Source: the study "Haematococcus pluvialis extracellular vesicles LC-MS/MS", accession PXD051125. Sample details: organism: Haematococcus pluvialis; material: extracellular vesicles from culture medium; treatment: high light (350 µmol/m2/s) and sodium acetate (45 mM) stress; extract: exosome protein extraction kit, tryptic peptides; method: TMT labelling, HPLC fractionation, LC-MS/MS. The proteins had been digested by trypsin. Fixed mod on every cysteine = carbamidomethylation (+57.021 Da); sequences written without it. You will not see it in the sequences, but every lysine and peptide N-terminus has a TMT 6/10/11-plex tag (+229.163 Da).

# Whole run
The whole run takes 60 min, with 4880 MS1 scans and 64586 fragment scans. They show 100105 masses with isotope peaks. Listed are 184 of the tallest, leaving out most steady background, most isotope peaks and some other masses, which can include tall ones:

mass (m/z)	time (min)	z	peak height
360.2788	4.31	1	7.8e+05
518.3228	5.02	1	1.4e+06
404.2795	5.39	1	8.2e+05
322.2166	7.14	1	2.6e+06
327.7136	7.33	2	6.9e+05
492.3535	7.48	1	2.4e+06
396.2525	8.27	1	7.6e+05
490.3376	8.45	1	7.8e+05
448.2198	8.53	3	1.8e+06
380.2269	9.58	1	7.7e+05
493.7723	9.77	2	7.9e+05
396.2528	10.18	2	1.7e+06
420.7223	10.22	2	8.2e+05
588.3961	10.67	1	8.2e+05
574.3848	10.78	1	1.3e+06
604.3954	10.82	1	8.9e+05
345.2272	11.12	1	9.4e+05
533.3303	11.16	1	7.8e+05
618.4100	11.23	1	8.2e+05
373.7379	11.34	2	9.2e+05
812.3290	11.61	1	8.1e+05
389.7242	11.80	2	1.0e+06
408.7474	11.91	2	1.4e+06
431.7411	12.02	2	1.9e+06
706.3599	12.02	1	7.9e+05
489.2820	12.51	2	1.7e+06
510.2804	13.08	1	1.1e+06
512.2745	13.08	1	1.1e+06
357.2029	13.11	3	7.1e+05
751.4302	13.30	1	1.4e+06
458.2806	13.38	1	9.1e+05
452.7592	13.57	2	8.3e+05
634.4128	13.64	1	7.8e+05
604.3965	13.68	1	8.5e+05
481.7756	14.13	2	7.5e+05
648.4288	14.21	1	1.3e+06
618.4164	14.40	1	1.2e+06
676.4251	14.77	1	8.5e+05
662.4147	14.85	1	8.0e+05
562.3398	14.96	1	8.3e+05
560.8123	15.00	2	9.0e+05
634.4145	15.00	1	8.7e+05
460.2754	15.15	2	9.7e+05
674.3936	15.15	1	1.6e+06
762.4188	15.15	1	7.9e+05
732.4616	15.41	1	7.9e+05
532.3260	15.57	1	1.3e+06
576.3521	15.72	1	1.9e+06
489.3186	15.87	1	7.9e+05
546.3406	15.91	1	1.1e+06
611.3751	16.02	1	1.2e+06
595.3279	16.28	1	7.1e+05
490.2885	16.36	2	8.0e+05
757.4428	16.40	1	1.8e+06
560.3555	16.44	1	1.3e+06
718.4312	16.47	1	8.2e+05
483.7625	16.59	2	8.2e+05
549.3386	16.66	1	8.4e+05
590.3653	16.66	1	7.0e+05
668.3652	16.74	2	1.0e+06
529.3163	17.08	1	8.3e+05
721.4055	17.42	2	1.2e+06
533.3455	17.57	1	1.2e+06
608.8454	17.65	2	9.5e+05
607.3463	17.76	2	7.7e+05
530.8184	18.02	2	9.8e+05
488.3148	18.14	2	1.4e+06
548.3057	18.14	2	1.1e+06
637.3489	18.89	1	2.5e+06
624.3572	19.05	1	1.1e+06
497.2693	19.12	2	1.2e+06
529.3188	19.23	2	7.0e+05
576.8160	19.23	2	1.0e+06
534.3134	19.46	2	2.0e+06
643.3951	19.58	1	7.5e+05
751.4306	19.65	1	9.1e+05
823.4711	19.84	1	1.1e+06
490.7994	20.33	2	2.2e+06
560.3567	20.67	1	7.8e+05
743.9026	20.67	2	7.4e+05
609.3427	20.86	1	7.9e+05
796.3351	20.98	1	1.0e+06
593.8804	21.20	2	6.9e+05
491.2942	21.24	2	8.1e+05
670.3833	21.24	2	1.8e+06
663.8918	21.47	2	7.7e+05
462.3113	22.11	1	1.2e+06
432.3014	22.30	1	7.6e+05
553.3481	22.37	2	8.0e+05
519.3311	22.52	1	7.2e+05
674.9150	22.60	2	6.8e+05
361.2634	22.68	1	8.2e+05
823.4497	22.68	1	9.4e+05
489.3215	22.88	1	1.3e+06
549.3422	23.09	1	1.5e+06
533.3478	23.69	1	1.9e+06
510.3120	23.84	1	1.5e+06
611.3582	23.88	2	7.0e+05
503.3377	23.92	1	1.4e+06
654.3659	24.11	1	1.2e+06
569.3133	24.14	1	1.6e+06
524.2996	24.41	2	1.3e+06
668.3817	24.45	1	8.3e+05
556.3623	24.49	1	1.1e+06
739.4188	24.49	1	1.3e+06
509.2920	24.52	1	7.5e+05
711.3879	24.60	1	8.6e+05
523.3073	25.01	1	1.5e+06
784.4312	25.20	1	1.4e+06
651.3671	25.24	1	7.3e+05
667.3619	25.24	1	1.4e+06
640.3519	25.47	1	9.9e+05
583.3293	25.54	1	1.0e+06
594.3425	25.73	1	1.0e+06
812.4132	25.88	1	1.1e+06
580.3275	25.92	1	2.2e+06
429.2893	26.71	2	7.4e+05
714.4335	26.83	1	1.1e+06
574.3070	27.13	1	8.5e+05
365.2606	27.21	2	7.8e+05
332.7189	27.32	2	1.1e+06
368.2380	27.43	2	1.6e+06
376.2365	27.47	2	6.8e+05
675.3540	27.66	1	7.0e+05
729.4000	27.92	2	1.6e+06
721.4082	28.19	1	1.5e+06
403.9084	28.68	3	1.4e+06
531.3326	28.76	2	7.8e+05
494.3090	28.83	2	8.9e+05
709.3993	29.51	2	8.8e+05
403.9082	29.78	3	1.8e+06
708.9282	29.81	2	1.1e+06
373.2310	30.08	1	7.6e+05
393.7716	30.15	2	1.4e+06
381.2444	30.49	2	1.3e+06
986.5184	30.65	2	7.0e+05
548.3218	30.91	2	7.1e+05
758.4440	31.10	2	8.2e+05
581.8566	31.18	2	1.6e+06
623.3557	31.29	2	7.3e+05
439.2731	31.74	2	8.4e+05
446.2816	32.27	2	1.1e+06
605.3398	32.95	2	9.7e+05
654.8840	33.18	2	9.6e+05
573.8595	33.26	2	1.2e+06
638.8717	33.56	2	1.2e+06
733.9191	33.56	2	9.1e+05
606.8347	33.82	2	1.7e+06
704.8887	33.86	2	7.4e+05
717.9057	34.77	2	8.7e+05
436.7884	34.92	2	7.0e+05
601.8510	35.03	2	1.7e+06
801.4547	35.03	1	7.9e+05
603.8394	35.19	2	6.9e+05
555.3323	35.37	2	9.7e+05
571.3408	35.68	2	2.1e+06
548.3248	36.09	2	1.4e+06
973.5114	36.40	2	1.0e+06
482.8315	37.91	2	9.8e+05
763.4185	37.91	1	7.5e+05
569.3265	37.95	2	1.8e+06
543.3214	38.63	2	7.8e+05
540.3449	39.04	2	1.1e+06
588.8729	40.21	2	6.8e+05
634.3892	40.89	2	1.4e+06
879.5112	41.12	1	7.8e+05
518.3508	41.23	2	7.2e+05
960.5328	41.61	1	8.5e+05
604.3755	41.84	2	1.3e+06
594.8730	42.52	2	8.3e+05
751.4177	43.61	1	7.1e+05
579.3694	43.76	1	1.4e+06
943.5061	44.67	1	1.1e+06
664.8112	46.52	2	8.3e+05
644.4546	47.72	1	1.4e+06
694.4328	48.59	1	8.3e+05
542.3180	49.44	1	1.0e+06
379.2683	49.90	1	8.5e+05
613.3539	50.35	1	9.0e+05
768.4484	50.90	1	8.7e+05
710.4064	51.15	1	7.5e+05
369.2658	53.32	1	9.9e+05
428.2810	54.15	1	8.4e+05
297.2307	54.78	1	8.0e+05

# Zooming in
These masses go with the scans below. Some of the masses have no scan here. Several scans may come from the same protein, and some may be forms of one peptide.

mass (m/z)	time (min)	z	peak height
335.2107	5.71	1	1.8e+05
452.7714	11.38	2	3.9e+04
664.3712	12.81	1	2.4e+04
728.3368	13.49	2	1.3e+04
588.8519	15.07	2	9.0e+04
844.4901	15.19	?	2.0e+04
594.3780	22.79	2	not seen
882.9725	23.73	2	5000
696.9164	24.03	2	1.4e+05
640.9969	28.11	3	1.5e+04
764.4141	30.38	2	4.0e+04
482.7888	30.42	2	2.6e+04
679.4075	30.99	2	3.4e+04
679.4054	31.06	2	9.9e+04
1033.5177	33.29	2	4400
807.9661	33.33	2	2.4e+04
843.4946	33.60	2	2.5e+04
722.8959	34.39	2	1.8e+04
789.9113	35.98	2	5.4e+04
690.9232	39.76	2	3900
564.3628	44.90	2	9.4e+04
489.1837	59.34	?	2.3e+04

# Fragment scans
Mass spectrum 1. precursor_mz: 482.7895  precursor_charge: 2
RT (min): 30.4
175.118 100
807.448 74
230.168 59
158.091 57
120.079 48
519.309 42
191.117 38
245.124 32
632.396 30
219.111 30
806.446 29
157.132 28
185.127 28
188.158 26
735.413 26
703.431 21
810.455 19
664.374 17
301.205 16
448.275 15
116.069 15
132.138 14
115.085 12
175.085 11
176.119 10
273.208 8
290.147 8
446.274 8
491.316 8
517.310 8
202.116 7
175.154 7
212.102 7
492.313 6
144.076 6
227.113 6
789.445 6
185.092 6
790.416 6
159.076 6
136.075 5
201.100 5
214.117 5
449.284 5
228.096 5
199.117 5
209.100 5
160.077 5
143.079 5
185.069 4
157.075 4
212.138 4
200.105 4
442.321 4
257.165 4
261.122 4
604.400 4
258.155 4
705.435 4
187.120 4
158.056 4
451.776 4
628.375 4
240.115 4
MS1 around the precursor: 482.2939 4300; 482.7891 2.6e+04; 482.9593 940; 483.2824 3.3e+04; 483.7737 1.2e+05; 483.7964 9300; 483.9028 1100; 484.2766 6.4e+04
Assignments: {"y1": 175.118, "cleaved tag": 230.168, "y1-17": 158.091, "immonium F": 120.079, "b3": 519.309, "int. FA-28": 191.117, "y2-17": 245.124, "b4": 632.396, "int. FA": 219.111, "int. AL-28": 157.132, "int. AL": 185.127, "b5": 703.431, "y6": 664.374, "b1": 301.205, "b2": 448.275, "y1 isotope": 176.119, "a1": 273.208, "y4": 446.274, "a3": 491.316, "y5": 517.310, "int. AS": 159.076, "a4": 604.400}
Peptide: AFALASR (confidence 98%)

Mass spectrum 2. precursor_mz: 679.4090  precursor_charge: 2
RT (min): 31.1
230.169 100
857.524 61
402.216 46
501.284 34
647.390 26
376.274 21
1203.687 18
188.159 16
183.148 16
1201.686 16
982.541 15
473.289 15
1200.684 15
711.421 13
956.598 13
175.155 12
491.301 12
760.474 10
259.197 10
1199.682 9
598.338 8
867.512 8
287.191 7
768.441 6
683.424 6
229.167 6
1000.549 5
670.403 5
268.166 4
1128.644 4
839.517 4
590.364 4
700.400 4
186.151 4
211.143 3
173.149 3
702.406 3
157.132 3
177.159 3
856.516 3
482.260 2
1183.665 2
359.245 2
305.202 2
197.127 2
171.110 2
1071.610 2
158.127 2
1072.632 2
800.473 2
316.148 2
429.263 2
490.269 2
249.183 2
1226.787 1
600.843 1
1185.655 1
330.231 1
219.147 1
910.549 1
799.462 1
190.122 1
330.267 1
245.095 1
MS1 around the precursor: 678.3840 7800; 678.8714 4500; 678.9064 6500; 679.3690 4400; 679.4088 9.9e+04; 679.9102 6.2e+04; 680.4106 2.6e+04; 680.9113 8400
Assignments: {"cleaved tag": 230.169, "y6": 857.524, "b2": 402.216, "b3": 501.284, "y4": 647.390, "y1": 376.274, "int. PI-28": 183.148, "b8": 982.541, "a3": 473.289, "b5": 711.421, "y7": 956.598, "y2": 491.301, "y5": 760.474, "a1": 259.197, "b4": 598.338, "b7": 867.512, "b1": 287.191, "b6": 768.441, "a5": 683.424, "parent-18(2+)": 670.403, "int. PIG": 268.166, "y6-18": 839.517, "y3": 590.364, "int. PI": 211.143, "int. PIGVD": 482.260, "y1-17": 359.245, "int. VP": 197.127, "int. IG": 171.110, "y8": 1071.610, "y6(2+)": 429.263}
Peptide: GDVPIGVDK (confidence 99%)

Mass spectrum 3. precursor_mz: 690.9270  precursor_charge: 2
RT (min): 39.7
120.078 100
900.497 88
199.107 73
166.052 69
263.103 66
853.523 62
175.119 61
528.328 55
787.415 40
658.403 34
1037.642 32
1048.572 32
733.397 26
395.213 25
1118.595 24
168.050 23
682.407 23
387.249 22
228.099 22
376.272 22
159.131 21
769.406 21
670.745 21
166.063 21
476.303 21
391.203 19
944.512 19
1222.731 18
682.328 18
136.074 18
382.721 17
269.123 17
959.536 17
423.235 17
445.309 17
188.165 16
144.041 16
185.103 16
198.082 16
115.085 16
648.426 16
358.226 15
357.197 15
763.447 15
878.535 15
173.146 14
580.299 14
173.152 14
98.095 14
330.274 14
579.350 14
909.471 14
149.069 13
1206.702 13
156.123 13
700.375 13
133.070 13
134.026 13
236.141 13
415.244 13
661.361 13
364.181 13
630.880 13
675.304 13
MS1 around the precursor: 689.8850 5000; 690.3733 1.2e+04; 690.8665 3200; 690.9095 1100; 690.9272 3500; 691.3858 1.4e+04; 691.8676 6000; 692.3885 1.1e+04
Assignments: {"y8": 853.523, "y1": 175.119, "b3": 528.328, "y10": 1037.642, "parent-17(2+)": 682.407, "a2": 387.249, "b2": 415.244}
Peptide: NALPVVALAQR (confidence 90%)

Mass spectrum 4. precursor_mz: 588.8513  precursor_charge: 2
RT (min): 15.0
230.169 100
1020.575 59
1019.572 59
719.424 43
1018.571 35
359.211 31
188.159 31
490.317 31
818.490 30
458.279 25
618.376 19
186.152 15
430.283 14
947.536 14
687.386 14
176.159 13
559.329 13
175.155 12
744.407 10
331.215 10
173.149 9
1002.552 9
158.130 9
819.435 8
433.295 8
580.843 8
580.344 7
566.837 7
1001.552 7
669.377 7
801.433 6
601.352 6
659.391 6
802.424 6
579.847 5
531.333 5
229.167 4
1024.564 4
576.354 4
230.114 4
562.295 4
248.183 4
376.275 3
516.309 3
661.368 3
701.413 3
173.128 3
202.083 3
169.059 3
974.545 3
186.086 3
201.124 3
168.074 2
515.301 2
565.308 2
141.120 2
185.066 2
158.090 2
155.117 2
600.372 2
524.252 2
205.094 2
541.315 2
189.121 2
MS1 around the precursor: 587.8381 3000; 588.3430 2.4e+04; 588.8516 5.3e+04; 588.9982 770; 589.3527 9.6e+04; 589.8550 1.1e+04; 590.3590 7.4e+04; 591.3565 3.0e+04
Assignments: {"cleaved tag": 230.169, "y5": 719.424, "b1": 359.211, "y3": 490.317, "y6": 818.490, "b2": 458.279, "y4": 618.376, "a2": 430.283, "b4": 687.386, "b3": 559.329, "b5": 744.407, "a1": 331.215, "y2": 433.295, "parent-17(2+) isotope": 580.843, "parent-17(2+)": 580.344, "b4-18": 669.377, "b6": 801.433, "y4-17": 601.352, "a4": 659.391, "parent-18(2+)": 579.847, "a3": 531.333, "y1": 376.275, "y5-18": 701.413, "b3-18": 541.315}
Peptide: EVTQGGK (confidence 99%)

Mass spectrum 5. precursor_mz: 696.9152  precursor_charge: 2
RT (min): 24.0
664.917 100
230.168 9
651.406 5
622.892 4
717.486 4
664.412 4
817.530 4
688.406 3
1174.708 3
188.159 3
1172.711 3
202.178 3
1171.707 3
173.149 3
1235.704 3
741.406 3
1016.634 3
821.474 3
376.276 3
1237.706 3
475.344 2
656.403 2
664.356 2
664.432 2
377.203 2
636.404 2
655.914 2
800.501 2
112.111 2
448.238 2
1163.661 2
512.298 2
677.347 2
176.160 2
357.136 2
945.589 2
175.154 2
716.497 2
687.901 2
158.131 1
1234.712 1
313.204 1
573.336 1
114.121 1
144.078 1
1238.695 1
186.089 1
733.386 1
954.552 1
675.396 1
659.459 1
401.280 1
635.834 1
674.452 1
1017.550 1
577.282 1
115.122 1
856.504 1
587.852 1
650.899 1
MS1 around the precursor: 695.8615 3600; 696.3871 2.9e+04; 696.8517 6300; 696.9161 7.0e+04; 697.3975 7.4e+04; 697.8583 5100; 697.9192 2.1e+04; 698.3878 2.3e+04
Assignments: {"parent-64(2+)": 664.917, "cleaved tag": 230.168, "y6": 817.530, "parent-17(2+)": 688.406, "b6-64": 741.406, "y8": 1016.634, "y1": 376.276, "y2": 475.344, "b1": 377.203, "y6-17": 800.501, "b2": 448.238, "b3-64": 512.298, "b4": 677.347, "y7": 945.589, "y5": 716.497, "parent-18(2+)": 687.901, "y4": 659.459, "b8": 1017.550}
Peptide: M(ox)AQTGALVK (confidence 90%)

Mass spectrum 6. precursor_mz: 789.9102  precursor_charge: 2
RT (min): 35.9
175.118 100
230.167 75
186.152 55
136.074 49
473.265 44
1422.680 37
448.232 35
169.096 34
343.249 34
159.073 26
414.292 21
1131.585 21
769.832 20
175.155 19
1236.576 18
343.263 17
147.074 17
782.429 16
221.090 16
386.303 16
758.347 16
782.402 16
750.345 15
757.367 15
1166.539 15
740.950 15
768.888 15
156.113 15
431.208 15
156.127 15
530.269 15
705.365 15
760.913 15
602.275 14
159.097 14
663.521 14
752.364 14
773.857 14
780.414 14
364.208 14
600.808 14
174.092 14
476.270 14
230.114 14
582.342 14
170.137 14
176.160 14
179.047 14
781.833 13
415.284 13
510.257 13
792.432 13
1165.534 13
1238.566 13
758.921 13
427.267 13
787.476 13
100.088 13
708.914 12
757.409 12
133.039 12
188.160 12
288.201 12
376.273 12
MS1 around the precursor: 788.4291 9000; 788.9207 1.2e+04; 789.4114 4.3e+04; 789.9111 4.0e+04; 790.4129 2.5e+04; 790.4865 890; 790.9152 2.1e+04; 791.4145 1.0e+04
Assignments: {"y1": 175.118, "cleaved tag": 230.167, "immonium Y": 136.074, "y3": 448.232, "b1": 343.249, "b2": 414.292, "b9": 1131.585, "y11": 1236.576, "a2": 386.303, "y10 isotope": 1166.539, "y3-17": 431.208, "y10": 1165.534, "y2": 288.201}
Peptide: LAPAAYEADCLR (confidence 60%)

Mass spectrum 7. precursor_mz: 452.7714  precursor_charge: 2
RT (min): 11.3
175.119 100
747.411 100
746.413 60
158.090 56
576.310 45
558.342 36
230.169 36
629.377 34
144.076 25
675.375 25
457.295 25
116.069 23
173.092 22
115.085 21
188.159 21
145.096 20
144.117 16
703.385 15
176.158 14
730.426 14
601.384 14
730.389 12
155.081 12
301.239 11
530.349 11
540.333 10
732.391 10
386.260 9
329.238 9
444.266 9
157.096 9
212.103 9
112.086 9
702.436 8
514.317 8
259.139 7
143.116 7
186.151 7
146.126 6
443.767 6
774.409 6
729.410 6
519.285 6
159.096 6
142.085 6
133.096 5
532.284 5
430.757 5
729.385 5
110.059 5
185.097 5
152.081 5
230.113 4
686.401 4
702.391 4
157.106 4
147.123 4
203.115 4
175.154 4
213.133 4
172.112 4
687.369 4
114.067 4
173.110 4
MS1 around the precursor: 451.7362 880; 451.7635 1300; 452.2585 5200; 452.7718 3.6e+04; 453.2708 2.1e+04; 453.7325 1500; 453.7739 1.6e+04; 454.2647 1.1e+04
Assignments: {"y1": 175.119, "y1-17": 158.090, "y6": 576.310, "b4": 558.342, "cleaved tag": 230.169, "b5": 629.377, "b3": 457.295, "b6": 730.426, "a5": 601.384, "a1": 301.239, "a4": 530.349, "b4-18": 540.333, "b2": 386.260, "b1": 329.238, "parent-17(2+)": 444.266, "int. GAT-18": 212.103, "immonium R-17": 112.086, "a6": 702.436, "y2-17": 259.139, "parent-18(2+)": 443.767, "y5": 519.285, "int. GAT": 230.113}
Peptide: VGATATR (confidence 99%)

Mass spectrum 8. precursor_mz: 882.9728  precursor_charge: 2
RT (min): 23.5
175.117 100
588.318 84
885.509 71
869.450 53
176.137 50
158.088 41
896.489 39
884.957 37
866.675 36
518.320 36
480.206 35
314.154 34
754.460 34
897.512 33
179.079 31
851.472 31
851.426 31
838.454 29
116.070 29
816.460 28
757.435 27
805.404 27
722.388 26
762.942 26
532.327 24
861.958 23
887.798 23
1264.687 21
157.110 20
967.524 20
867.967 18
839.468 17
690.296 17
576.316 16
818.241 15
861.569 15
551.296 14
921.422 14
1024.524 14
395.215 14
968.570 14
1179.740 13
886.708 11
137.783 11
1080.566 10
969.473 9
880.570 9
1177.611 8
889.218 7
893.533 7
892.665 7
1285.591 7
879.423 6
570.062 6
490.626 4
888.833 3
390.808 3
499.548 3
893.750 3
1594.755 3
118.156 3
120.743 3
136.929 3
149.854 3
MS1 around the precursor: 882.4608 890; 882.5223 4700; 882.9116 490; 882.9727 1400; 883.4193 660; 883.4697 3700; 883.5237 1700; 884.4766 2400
Assignments: {"y1": 175.117, "b4": 588.318, "b7": 869.450, "y1-17": 158.088, "y10": 896.489, "b7-18": 851.426, "y12": 1080.566, "y13": 1177.611}
Peptide: GAETPPSPGPAAASGIR (confidence 45%)

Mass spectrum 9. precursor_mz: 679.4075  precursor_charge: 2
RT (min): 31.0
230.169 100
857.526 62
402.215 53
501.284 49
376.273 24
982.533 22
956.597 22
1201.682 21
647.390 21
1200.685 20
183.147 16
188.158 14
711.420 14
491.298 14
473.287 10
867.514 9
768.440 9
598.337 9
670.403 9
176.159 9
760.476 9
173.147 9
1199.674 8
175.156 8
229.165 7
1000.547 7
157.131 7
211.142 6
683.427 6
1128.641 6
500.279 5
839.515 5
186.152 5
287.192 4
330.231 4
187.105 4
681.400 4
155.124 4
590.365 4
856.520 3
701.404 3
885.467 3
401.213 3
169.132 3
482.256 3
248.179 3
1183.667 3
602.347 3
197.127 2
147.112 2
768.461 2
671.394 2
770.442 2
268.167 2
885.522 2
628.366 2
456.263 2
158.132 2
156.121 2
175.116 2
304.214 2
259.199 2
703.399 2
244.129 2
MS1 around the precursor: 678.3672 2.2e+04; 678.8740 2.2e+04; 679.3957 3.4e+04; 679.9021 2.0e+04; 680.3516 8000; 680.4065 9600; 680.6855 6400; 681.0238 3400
The same precursor as scan 2 and at about the same time. Recurring here: that scan's b8, y1, y2, y3, y4, y5, y6 and y7.
Assignments: {"cleaved tag": 230.169, "y6": 857.526, "b2": 402.215, "b3": 501.284, "y1": 376.273, "b8": 982.533, "y7": 956.597, "y4": 647.390, "int. PI-28": 183.147, "b5": 711.420, "y2": 491.298, "a3": 473.287, "b7": 867.514, "b6": 768.440, "b4": 598.337, "parent-18(2+)": 670.403, "y5": 760.476, "int. PI": 211.142, "a5": 683.427, "y6-18": 839.515, "b1": 287.192, "y3": 590.365, "int. VP-28": 169.132, "int. PIGVD": 482.256, "int. VP": 197.127, "a1": 259.199}
Peptide: GDVPIGVDK (confidence 99%)

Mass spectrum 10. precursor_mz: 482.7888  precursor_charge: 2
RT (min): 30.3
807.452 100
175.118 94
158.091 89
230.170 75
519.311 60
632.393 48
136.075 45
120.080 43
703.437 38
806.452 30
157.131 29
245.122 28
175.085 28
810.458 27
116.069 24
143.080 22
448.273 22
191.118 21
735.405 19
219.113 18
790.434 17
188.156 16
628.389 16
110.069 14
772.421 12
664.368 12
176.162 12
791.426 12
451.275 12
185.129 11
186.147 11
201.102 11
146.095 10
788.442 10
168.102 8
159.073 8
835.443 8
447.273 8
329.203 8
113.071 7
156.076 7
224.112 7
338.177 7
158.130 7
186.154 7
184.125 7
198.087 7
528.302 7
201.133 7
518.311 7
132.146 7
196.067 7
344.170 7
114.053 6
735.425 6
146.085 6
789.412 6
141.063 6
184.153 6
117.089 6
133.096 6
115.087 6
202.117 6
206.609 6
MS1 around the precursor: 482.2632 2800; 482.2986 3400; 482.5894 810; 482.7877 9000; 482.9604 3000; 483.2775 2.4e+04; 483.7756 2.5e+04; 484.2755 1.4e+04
Same precursor as scan 1 and at about the same time. The peaks in common include scan 1's b2, b3, b4, b5, y1 and y6.
Assignments: {"y1": 175.118, "y1-17": 158.091, "cleaved tag": 230.170, "b3": 519.311, "b4": 632.393, "immonium F": 120.080, "b5": 703.437, "y2-17": 245.122, "b2": 448.273, "y6": 664.368}
Peptide: AFALASR (confidence 99%)

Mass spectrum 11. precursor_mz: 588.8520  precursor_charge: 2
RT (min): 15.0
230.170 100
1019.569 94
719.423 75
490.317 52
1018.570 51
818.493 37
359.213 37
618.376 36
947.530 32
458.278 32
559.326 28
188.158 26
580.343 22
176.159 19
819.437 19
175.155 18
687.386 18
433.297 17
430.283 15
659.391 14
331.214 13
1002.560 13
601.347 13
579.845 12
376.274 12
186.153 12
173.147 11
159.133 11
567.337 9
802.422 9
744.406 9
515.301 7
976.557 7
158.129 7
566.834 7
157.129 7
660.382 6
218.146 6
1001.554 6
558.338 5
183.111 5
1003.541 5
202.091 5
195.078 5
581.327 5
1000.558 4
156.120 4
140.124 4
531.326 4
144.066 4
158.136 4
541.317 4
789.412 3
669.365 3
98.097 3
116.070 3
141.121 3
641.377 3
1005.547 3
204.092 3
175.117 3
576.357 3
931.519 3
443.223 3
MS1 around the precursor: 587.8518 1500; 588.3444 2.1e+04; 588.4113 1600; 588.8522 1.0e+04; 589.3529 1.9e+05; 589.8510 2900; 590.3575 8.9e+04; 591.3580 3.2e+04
Same precursor as scan 4 and at about the same time. The peaks in common include scan 4's b4, b5, y1, y2, y3, y4, y5 and y6.
Assignments: {"cleaved tag": 230.170, "y5": 719.423, "y3": 490.317, "y6": 818.493, "b1": 359.213, "y4": 618.376, "b2": 458.278, "b3": 559.326, "parent-17(2+)": 580.343, "b4": 687.386, "y2": 433.297, "a2": 430.283, "a4": 659.391, "a1": 331.214, "y4-17": 601.347, "parent-18(2+)": 579.845, "y1": 376.274, "b5": 744.406, "b3-18": 541.317}
Peptide: EVTQGGK (confidence 99%)

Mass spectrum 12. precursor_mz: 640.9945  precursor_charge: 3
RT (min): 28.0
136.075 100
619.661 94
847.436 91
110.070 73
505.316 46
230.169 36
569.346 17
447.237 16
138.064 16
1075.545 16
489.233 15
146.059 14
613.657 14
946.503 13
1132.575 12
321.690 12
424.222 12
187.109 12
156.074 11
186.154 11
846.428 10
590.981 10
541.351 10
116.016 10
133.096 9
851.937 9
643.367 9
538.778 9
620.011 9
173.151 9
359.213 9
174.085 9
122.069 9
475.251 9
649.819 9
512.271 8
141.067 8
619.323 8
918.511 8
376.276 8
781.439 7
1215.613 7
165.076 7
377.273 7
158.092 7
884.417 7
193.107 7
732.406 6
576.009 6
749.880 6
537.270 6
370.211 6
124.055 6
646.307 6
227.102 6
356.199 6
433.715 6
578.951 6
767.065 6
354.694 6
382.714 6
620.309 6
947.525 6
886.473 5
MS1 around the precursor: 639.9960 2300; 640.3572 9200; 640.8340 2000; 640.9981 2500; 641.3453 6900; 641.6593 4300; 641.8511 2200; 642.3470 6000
Assignments: {"immonium Y": 136.075, "parent-64(3+)": 619.661, "b5": 847.436, "immonium H": 110.070, "y2": 505.316, "cleaved tag": 230.169, "b3": 569.346, "b7": 1075.545, "int. PIYD": 489.233, "b6": 946.503, "b8": 1132.575, "y3(2+)": 321.690, "y5": 846.428, "a3": 541.351, "b1": 359.213, "a6": 918.511, "y1": 376.276, "b4": 732.406}
Peptide: EPIYDVEGM(ox)HEK (confidence 99%)

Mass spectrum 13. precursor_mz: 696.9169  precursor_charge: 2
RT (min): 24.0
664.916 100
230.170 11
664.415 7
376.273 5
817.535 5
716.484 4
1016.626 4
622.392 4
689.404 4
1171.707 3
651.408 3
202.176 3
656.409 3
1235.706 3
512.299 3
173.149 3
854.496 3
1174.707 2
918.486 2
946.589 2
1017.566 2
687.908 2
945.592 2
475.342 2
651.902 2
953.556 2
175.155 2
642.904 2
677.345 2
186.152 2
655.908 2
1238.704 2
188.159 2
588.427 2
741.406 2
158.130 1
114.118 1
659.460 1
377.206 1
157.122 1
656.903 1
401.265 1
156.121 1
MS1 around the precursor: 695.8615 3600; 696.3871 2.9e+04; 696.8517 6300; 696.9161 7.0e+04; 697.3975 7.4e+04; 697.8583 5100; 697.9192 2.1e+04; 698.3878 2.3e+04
The same precursor as scan 5 and at about the same time. Recurring here: that scan's b8, y1, y2, y4, y5, y6, y7 and y8.
Assignments: {"parent-64(2+)": 664.916, "cleaved tag": 230.170, "y1": 376.273, "y6": 817.535, "y5": 716.484, "y8": 1016.626, "b3-64": 512.299, "b7": 918.486, "y7 isotope": 946.589, "b8": 1017.566, "parent-18(2+)": 687.908, "y7": 945.592, "y2": 475.342, "b8-64": 953.556, "b4": 677.345, "y3": 588.427, "b6-64": 741.406, "y4": 659.460, "b1": 377.206}
Peptide: M(ox)AQTGALVK (confidence 99%)

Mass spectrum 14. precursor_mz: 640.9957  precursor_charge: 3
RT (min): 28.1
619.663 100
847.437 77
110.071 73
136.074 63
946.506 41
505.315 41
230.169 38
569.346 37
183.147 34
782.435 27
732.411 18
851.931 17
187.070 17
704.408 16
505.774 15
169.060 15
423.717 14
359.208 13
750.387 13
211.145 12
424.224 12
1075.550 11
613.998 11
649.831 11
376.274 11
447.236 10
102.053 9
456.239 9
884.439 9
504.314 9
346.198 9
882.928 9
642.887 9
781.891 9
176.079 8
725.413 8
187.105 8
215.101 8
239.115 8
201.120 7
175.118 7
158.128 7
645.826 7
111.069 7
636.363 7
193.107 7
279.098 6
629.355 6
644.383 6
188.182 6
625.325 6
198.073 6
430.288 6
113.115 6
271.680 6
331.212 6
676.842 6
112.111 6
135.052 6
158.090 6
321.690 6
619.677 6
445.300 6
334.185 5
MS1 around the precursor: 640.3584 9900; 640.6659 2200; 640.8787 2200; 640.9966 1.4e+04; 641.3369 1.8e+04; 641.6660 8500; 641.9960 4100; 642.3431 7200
Same precursor as scan 12 and at about the same time. Recurring here: scan 12's b3, b4, b5, b6, b7, y1, y2 and y3(2+).
Assignments: {"parent-64(3+)": 619.663, "b5": 847.437, "immonium H": 110.071, "immonium Y": 136.074, "b6": 946.506, "y2": 505.315, "cleaved tag": 230.169, "b3": 569.346, "int. PI-28": 183.147, "y5-64": 782.435, "b4": 732.411, "int. EG": 187.070, "int. EG-18": 169.060, "y5(2+)": 423.717, "b1": 359.208, "int. PI": 211.145, "b7": 1075.550, "y1": 376.274, "y11(2+)": 781.891, "y4-64": 725.413, "int. DV": 215.101, "int. YD": 279.098, "a1": 331.212, "y3(2+)": 321.690}
Peptide: EPIYDVEGM(ox)HEK (confidence 99%)

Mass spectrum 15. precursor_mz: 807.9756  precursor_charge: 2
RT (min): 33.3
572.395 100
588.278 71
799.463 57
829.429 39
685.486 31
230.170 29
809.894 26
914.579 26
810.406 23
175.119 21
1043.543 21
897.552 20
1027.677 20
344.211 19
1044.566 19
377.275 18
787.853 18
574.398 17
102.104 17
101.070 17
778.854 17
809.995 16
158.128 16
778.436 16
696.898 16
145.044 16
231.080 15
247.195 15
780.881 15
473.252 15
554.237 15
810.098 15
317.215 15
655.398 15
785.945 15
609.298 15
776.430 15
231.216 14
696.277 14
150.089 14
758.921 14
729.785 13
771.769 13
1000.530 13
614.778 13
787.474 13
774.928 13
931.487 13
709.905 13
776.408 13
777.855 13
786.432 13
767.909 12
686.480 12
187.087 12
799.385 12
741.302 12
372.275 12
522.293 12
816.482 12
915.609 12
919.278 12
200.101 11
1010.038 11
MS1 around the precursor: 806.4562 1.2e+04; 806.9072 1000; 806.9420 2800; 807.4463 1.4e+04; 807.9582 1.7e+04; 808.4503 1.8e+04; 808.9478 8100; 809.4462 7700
Assignments: {"y3": 572.395, "b3": 588.278, "parent-17(2+)": 799.463, "b5": 829.429, "y4": 685.486, "cleaved tag": 230.170, "y6": 914.579, "b7": 1043.543, "y6-17": 897.552, "y7": 1027.677, "b1": 344.211, "immonium Q": 101.070, "b2": 473.252}
Peptide: NEDIQTLPVK (confidence 99%)

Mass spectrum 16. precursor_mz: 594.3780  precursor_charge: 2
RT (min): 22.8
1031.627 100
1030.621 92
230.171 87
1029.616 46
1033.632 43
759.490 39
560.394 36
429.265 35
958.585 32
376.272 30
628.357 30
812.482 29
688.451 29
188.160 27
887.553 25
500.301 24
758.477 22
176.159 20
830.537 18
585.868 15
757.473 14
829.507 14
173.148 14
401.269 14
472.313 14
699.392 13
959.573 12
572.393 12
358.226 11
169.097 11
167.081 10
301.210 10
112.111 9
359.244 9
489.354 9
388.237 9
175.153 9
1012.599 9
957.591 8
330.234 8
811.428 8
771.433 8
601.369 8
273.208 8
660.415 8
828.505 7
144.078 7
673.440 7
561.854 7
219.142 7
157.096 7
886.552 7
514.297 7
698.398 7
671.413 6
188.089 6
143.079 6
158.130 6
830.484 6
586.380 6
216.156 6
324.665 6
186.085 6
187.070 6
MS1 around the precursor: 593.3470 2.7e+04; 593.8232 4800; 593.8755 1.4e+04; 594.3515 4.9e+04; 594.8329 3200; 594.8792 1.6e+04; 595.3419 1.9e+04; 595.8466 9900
Assignments: {"cleaved tag": 230.171, "y5": 759.490, "y3": 560.394, "b3": 429.265, "y1": 376.272, "b5": 628.357, "b7": 812.482, "y4": 688.451, "y7": 887.553, "b4": 500.301, "y6": 830.537, "parent-17(2+)": 585.868, "a3": 401.269, "b6": 699.392, "b2": 358.226, "b1": 301.210, "y1-17": 359.244, "y2": 489.354, "a2": 330.234, "a1": 273.208}
Peptide: AGAAQALK (confidence 95%)

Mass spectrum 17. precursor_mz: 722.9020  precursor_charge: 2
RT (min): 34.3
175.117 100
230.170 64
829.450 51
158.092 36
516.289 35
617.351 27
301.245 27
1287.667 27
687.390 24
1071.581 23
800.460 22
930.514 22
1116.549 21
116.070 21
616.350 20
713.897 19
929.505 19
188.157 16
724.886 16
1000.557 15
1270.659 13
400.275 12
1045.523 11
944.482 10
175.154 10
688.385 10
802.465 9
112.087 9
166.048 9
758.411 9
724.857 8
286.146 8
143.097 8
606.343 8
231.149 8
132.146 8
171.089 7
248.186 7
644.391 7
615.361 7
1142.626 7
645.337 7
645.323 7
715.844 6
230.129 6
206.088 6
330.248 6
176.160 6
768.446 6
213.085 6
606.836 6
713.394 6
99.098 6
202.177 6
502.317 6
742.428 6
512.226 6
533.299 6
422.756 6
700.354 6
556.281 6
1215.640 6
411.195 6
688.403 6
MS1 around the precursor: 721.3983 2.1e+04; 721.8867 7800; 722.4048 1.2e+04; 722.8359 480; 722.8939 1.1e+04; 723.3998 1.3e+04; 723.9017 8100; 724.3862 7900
Assignments: {"y1": 175.117, "cleaved tag": 230.170, "y8": 829.450, "y1-17": 158.092, "y5": 516.289, "a1": 301.245, "b5": 687.390, "b9": 1071.581, "b6": 800.460, "b7 isotope": 930.514, "y11": 1116.549, "b4": 616.350, "parent-18(2+)": 713.897, "b7": 929.505, "b8": 1000.557, "b11": 1270.659, "b2": 400.275, "y10": 1045.523, "y9": 944.482, "immonium R-17": 112.087, "y7": 758.411, "y2-17": 286.146, "b10": 1142.626, "y6": 645.337}
Peptide: VATDALEAAAQR (confidence 99%)

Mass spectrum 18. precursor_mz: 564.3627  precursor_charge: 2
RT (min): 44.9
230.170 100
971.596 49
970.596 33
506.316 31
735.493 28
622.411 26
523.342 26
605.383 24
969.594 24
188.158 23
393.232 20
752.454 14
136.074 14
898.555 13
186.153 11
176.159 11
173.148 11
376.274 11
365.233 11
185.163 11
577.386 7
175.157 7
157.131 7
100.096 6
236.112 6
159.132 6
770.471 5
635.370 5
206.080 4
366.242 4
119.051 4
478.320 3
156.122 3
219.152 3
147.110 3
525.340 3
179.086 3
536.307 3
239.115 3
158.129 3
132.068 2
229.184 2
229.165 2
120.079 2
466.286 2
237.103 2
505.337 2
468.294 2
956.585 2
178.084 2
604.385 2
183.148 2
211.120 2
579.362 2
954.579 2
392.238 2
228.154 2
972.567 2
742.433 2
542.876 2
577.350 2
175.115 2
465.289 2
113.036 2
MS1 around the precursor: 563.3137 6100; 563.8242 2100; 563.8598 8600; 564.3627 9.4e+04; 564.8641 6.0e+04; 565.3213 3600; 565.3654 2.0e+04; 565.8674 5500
Assignments: no ion series assigned
Peptide: unidentified

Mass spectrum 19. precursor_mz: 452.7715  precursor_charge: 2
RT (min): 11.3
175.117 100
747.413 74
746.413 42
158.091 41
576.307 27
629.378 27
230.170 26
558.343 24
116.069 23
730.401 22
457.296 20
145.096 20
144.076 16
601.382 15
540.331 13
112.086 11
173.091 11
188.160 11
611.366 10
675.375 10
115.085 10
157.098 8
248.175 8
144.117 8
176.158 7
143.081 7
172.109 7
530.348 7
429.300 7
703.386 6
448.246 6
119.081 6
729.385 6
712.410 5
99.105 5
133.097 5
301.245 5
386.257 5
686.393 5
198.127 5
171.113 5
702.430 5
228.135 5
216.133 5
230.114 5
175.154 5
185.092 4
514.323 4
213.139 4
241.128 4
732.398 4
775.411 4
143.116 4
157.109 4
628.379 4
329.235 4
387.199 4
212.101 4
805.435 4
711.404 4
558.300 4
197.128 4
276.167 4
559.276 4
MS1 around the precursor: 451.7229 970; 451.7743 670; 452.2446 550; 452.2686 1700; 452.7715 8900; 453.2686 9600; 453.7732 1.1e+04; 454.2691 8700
Same precursor as scan 7 and at about the same time. Shared peaks include that scan's b1, b2, b3, b4, b5, y1 and y6.
Assignments: {"y1": 175.117, "y1-17": 158.091, "y6": 576.307, "b5": 629.378, "cleaved tag": 230.170, "b4": 558.343, "b3": 457.296, "a5": 601.382, "b4-18": 540.331, "immonium R-17": 112.086, "b5-18": 611.366, "a4": 530.348, "a3": 429.300, "y4": 448.246, "b6-18": 712.410, "a1": 301.245, "b2": 386.257, "int. GAT": 230.114, "y1-18": 157.109, "b1": 329.235, "int. GAT-18": 212.101, "y6-18": 558.300, "y2": 276.167, "y6-17": 559.276}
Peptide: VGATATR (confidence 99%)

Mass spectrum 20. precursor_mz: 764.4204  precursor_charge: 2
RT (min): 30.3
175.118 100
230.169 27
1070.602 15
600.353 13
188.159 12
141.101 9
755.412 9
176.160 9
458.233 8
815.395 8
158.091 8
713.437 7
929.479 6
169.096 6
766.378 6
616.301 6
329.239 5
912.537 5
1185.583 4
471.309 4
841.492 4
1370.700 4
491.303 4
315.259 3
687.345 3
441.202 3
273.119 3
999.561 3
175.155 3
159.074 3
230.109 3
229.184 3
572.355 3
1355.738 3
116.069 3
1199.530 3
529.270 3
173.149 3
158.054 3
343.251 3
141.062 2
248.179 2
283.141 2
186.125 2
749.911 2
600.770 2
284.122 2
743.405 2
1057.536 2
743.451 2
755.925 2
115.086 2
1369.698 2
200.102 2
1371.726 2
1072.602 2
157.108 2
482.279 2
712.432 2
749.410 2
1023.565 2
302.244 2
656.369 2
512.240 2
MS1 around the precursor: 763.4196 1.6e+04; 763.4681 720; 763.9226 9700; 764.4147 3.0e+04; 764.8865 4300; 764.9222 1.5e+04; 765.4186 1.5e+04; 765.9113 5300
Assignments: {"y1": 175.118, "cleaved tag": 230.169, "b8": 1070.602, "b3": 600.353, "int. AP-28": 141.101, "parent-18(2+)": 755.412, "y4": 458.233, "y8": 815.395, "y1-17": 158.091, "b4": 713.437, "int. AP": 169.096, "y6": 616.301, "b6": 912.537, "y11": 1185.583, "b2": 471.309, "b5": 841.492, "a1": 315.259, "y7": 687.345, "y4-17": 441.202, "y2-17": 273.119, "b7": 999.561, "a3": 572.355, "y5": 529.270, "b1": 343.251, "int. PAD": 284.122, "int. QA": 200.102, "y1-18": 157.108, "y5-17": 512.240}
Peptide: LQELQASAPADR (confidence 99%)

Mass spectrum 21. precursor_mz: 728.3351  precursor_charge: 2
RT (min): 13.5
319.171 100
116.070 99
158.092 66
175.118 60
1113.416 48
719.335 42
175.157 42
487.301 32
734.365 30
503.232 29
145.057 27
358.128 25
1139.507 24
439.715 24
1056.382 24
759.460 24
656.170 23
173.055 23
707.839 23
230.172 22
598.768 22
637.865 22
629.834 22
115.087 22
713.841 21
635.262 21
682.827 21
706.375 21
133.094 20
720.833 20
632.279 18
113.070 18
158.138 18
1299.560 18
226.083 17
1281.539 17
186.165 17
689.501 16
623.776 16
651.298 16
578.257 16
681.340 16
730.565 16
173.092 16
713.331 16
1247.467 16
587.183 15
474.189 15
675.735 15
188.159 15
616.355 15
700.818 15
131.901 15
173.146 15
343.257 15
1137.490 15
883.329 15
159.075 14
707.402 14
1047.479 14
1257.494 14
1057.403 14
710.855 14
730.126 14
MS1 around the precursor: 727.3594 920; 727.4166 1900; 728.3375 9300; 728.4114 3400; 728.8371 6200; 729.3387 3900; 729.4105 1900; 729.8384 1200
Assignments: {"y3": 319.171, "y1-17": 158.092, "y1": 175.118, "y12": 1113.416, "parent-18(2+)": 719.335, "b3": 487.301, "b5": 734.365, "y11": 1056.382, "y7": 635.262, "a5": 706.375, "b12": 1281.539, "y6": 578.257, "y5-17": 474.189, "b1": 343.257, "b10": 1137.490}
Peptide: LGSSCSGSGDSGR (confidence 99%)

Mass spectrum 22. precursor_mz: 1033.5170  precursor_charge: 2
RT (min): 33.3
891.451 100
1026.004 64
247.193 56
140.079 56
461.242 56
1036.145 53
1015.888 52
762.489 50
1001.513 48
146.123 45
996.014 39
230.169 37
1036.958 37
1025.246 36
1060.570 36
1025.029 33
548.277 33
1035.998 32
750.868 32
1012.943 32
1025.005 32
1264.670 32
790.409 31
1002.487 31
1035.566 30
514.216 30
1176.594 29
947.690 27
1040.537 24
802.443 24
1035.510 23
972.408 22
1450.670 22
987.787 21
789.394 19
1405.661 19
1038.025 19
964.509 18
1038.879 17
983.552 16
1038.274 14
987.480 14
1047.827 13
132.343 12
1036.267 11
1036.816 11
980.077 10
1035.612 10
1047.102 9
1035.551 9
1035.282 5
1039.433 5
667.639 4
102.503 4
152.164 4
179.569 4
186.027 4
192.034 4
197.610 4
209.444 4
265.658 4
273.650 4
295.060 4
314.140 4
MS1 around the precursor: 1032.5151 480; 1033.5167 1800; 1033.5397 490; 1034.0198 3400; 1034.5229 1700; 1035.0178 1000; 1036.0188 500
Assignments: {"y9": 891.451, "y5": 461.242, "cleaved tag": 230.169, "b7": 1060.570, "y6": 548.277, "parent-17(2+)": 1025.005, "y14": 1450.670, "b10": 1405.661}
Peptide: VWTSTQQDETLSGASAR (confidence 90%)

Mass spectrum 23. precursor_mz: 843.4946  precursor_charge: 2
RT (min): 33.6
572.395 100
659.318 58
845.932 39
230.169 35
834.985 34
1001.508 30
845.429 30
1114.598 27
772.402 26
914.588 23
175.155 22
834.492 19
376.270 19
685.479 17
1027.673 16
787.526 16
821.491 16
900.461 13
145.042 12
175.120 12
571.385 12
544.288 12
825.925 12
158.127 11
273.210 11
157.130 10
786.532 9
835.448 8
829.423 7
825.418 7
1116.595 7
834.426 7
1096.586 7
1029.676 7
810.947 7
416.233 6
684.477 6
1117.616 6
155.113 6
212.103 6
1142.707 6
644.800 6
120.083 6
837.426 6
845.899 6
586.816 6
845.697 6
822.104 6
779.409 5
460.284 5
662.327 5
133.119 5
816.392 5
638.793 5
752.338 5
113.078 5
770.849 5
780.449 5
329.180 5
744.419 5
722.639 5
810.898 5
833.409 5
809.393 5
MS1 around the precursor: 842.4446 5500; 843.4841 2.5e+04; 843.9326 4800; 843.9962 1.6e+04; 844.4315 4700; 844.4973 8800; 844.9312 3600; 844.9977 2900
Relative to scan 15, this peptide measures about 71.04 Da heavier. Recurring here: that scan's y3, y4, y6 and y7. Shifted by that mass: scan 15's b2 to 544.288 (b3 here), b3 to 659.318 (b4 here), b5 to 900.461 (b6 here), b7 to 1114.598 (b8 here).
Assignments: {"y3": 572.395, "b4": 659.318, "cleaved tag": 230.169, "parent-17(2+)": 834.985, "b7": 1001.508, "b8": 1114.598, "b5": 772.402, "y6": 914.588, "parent-18(2+)": 834.492, "y1": 376.270, "y4": 685.479, "y7": 1027.673, "b6": 900.461, "b3": 544.288, "a1": 273.210, "y5": 786.532, "b8-18": 1096.586, "y8": 1142.707}
Peptide: ANEDIQTLPVK (confidence 99%)

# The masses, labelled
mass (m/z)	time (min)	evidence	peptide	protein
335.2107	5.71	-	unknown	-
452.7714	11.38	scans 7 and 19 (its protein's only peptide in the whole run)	VGATATR	RHOMBOID-like protein (A0A699YRF6) (rests on one peptide)
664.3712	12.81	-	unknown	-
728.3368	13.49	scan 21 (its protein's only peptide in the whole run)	LGSSCSGSGDSGR	FLG2 of Homo sapiens, a contaminant (rests on one peptide)
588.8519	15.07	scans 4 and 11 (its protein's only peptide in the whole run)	EVTQGGK	Rhodanese-like protein (A0A699ZVY5) (rests on one peptide)
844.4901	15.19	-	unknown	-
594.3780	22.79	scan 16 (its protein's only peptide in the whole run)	AGAAQALK	SRP54 domain-containing protein (A0A699YNZ7) (rests on one peptide)
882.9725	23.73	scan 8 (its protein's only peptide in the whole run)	GAETPPSPGPAAASGIR (only a guess)	Serine/threonine-protein phosphatase (A0A699ZU65), if the peptide is right (rests on one peptide)
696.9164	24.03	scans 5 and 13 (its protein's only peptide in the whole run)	M(ox)AQTGALVK	Histone H1/5 (A0A699ZKV6) (rests on one peptide)
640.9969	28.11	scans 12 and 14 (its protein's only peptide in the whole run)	EPIYDVEGM(ox)HEK	Uncharacterized protein (A0A6A0A4G2) (rests on one peptide)
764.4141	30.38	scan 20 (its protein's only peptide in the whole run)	LQELQASAPADR	Uncharacterized protein (A0A6A0A5E6) (rests on one peptide)
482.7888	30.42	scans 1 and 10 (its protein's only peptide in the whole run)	AFALASR	NAD(P)-bd_dom domain-containing protein (A0A699Z669) (rests on one peptide)
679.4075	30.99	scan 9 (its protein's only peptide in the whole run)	GDVPIGVDK	4-alpha-glucanotransferase (A0A699ZLZ3) (rests on one peptide)
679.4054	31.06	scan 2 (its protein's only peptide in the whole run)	GDVPIGVDK	4-alpha-glucanotransferase (A0A699ZLZ3) (rests on one peptide)
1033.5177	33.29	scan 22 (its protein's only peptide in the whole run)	VWTSTQQDETLSGASAR	cellulase (A0A699ZJY2) (rests on one peptide)
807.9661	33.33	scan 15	NEDIQTLPVK	Uncharacterized protein (A0A699Z359)
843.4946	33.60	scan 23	ANEDIQTLPVK	Uncharacterized protein (A0A699Z359)
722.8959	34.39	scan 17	VATDALEAAAQR	Uncharacterized protein (A0A699ZG62)
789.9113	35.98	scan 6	LAPAAYEADCLR (uncertain)	Uncharacterized protein (A0A699ZG62), if the peptide is right
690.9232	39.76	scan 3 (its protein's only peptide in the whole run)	NALPVVALAQR	Uncharacterized protein (A0A699YIC6) (rests on one peptide)
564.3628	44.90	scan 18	unknown	-
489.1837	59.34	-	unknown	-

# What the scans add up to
- Scans 15 and 23: 2 peptides of Uncharacterized protein (HaLaN_09308, A0A699Z359, Haematococcus lacustris). These scans cover residues 63-73 of its 89 residues.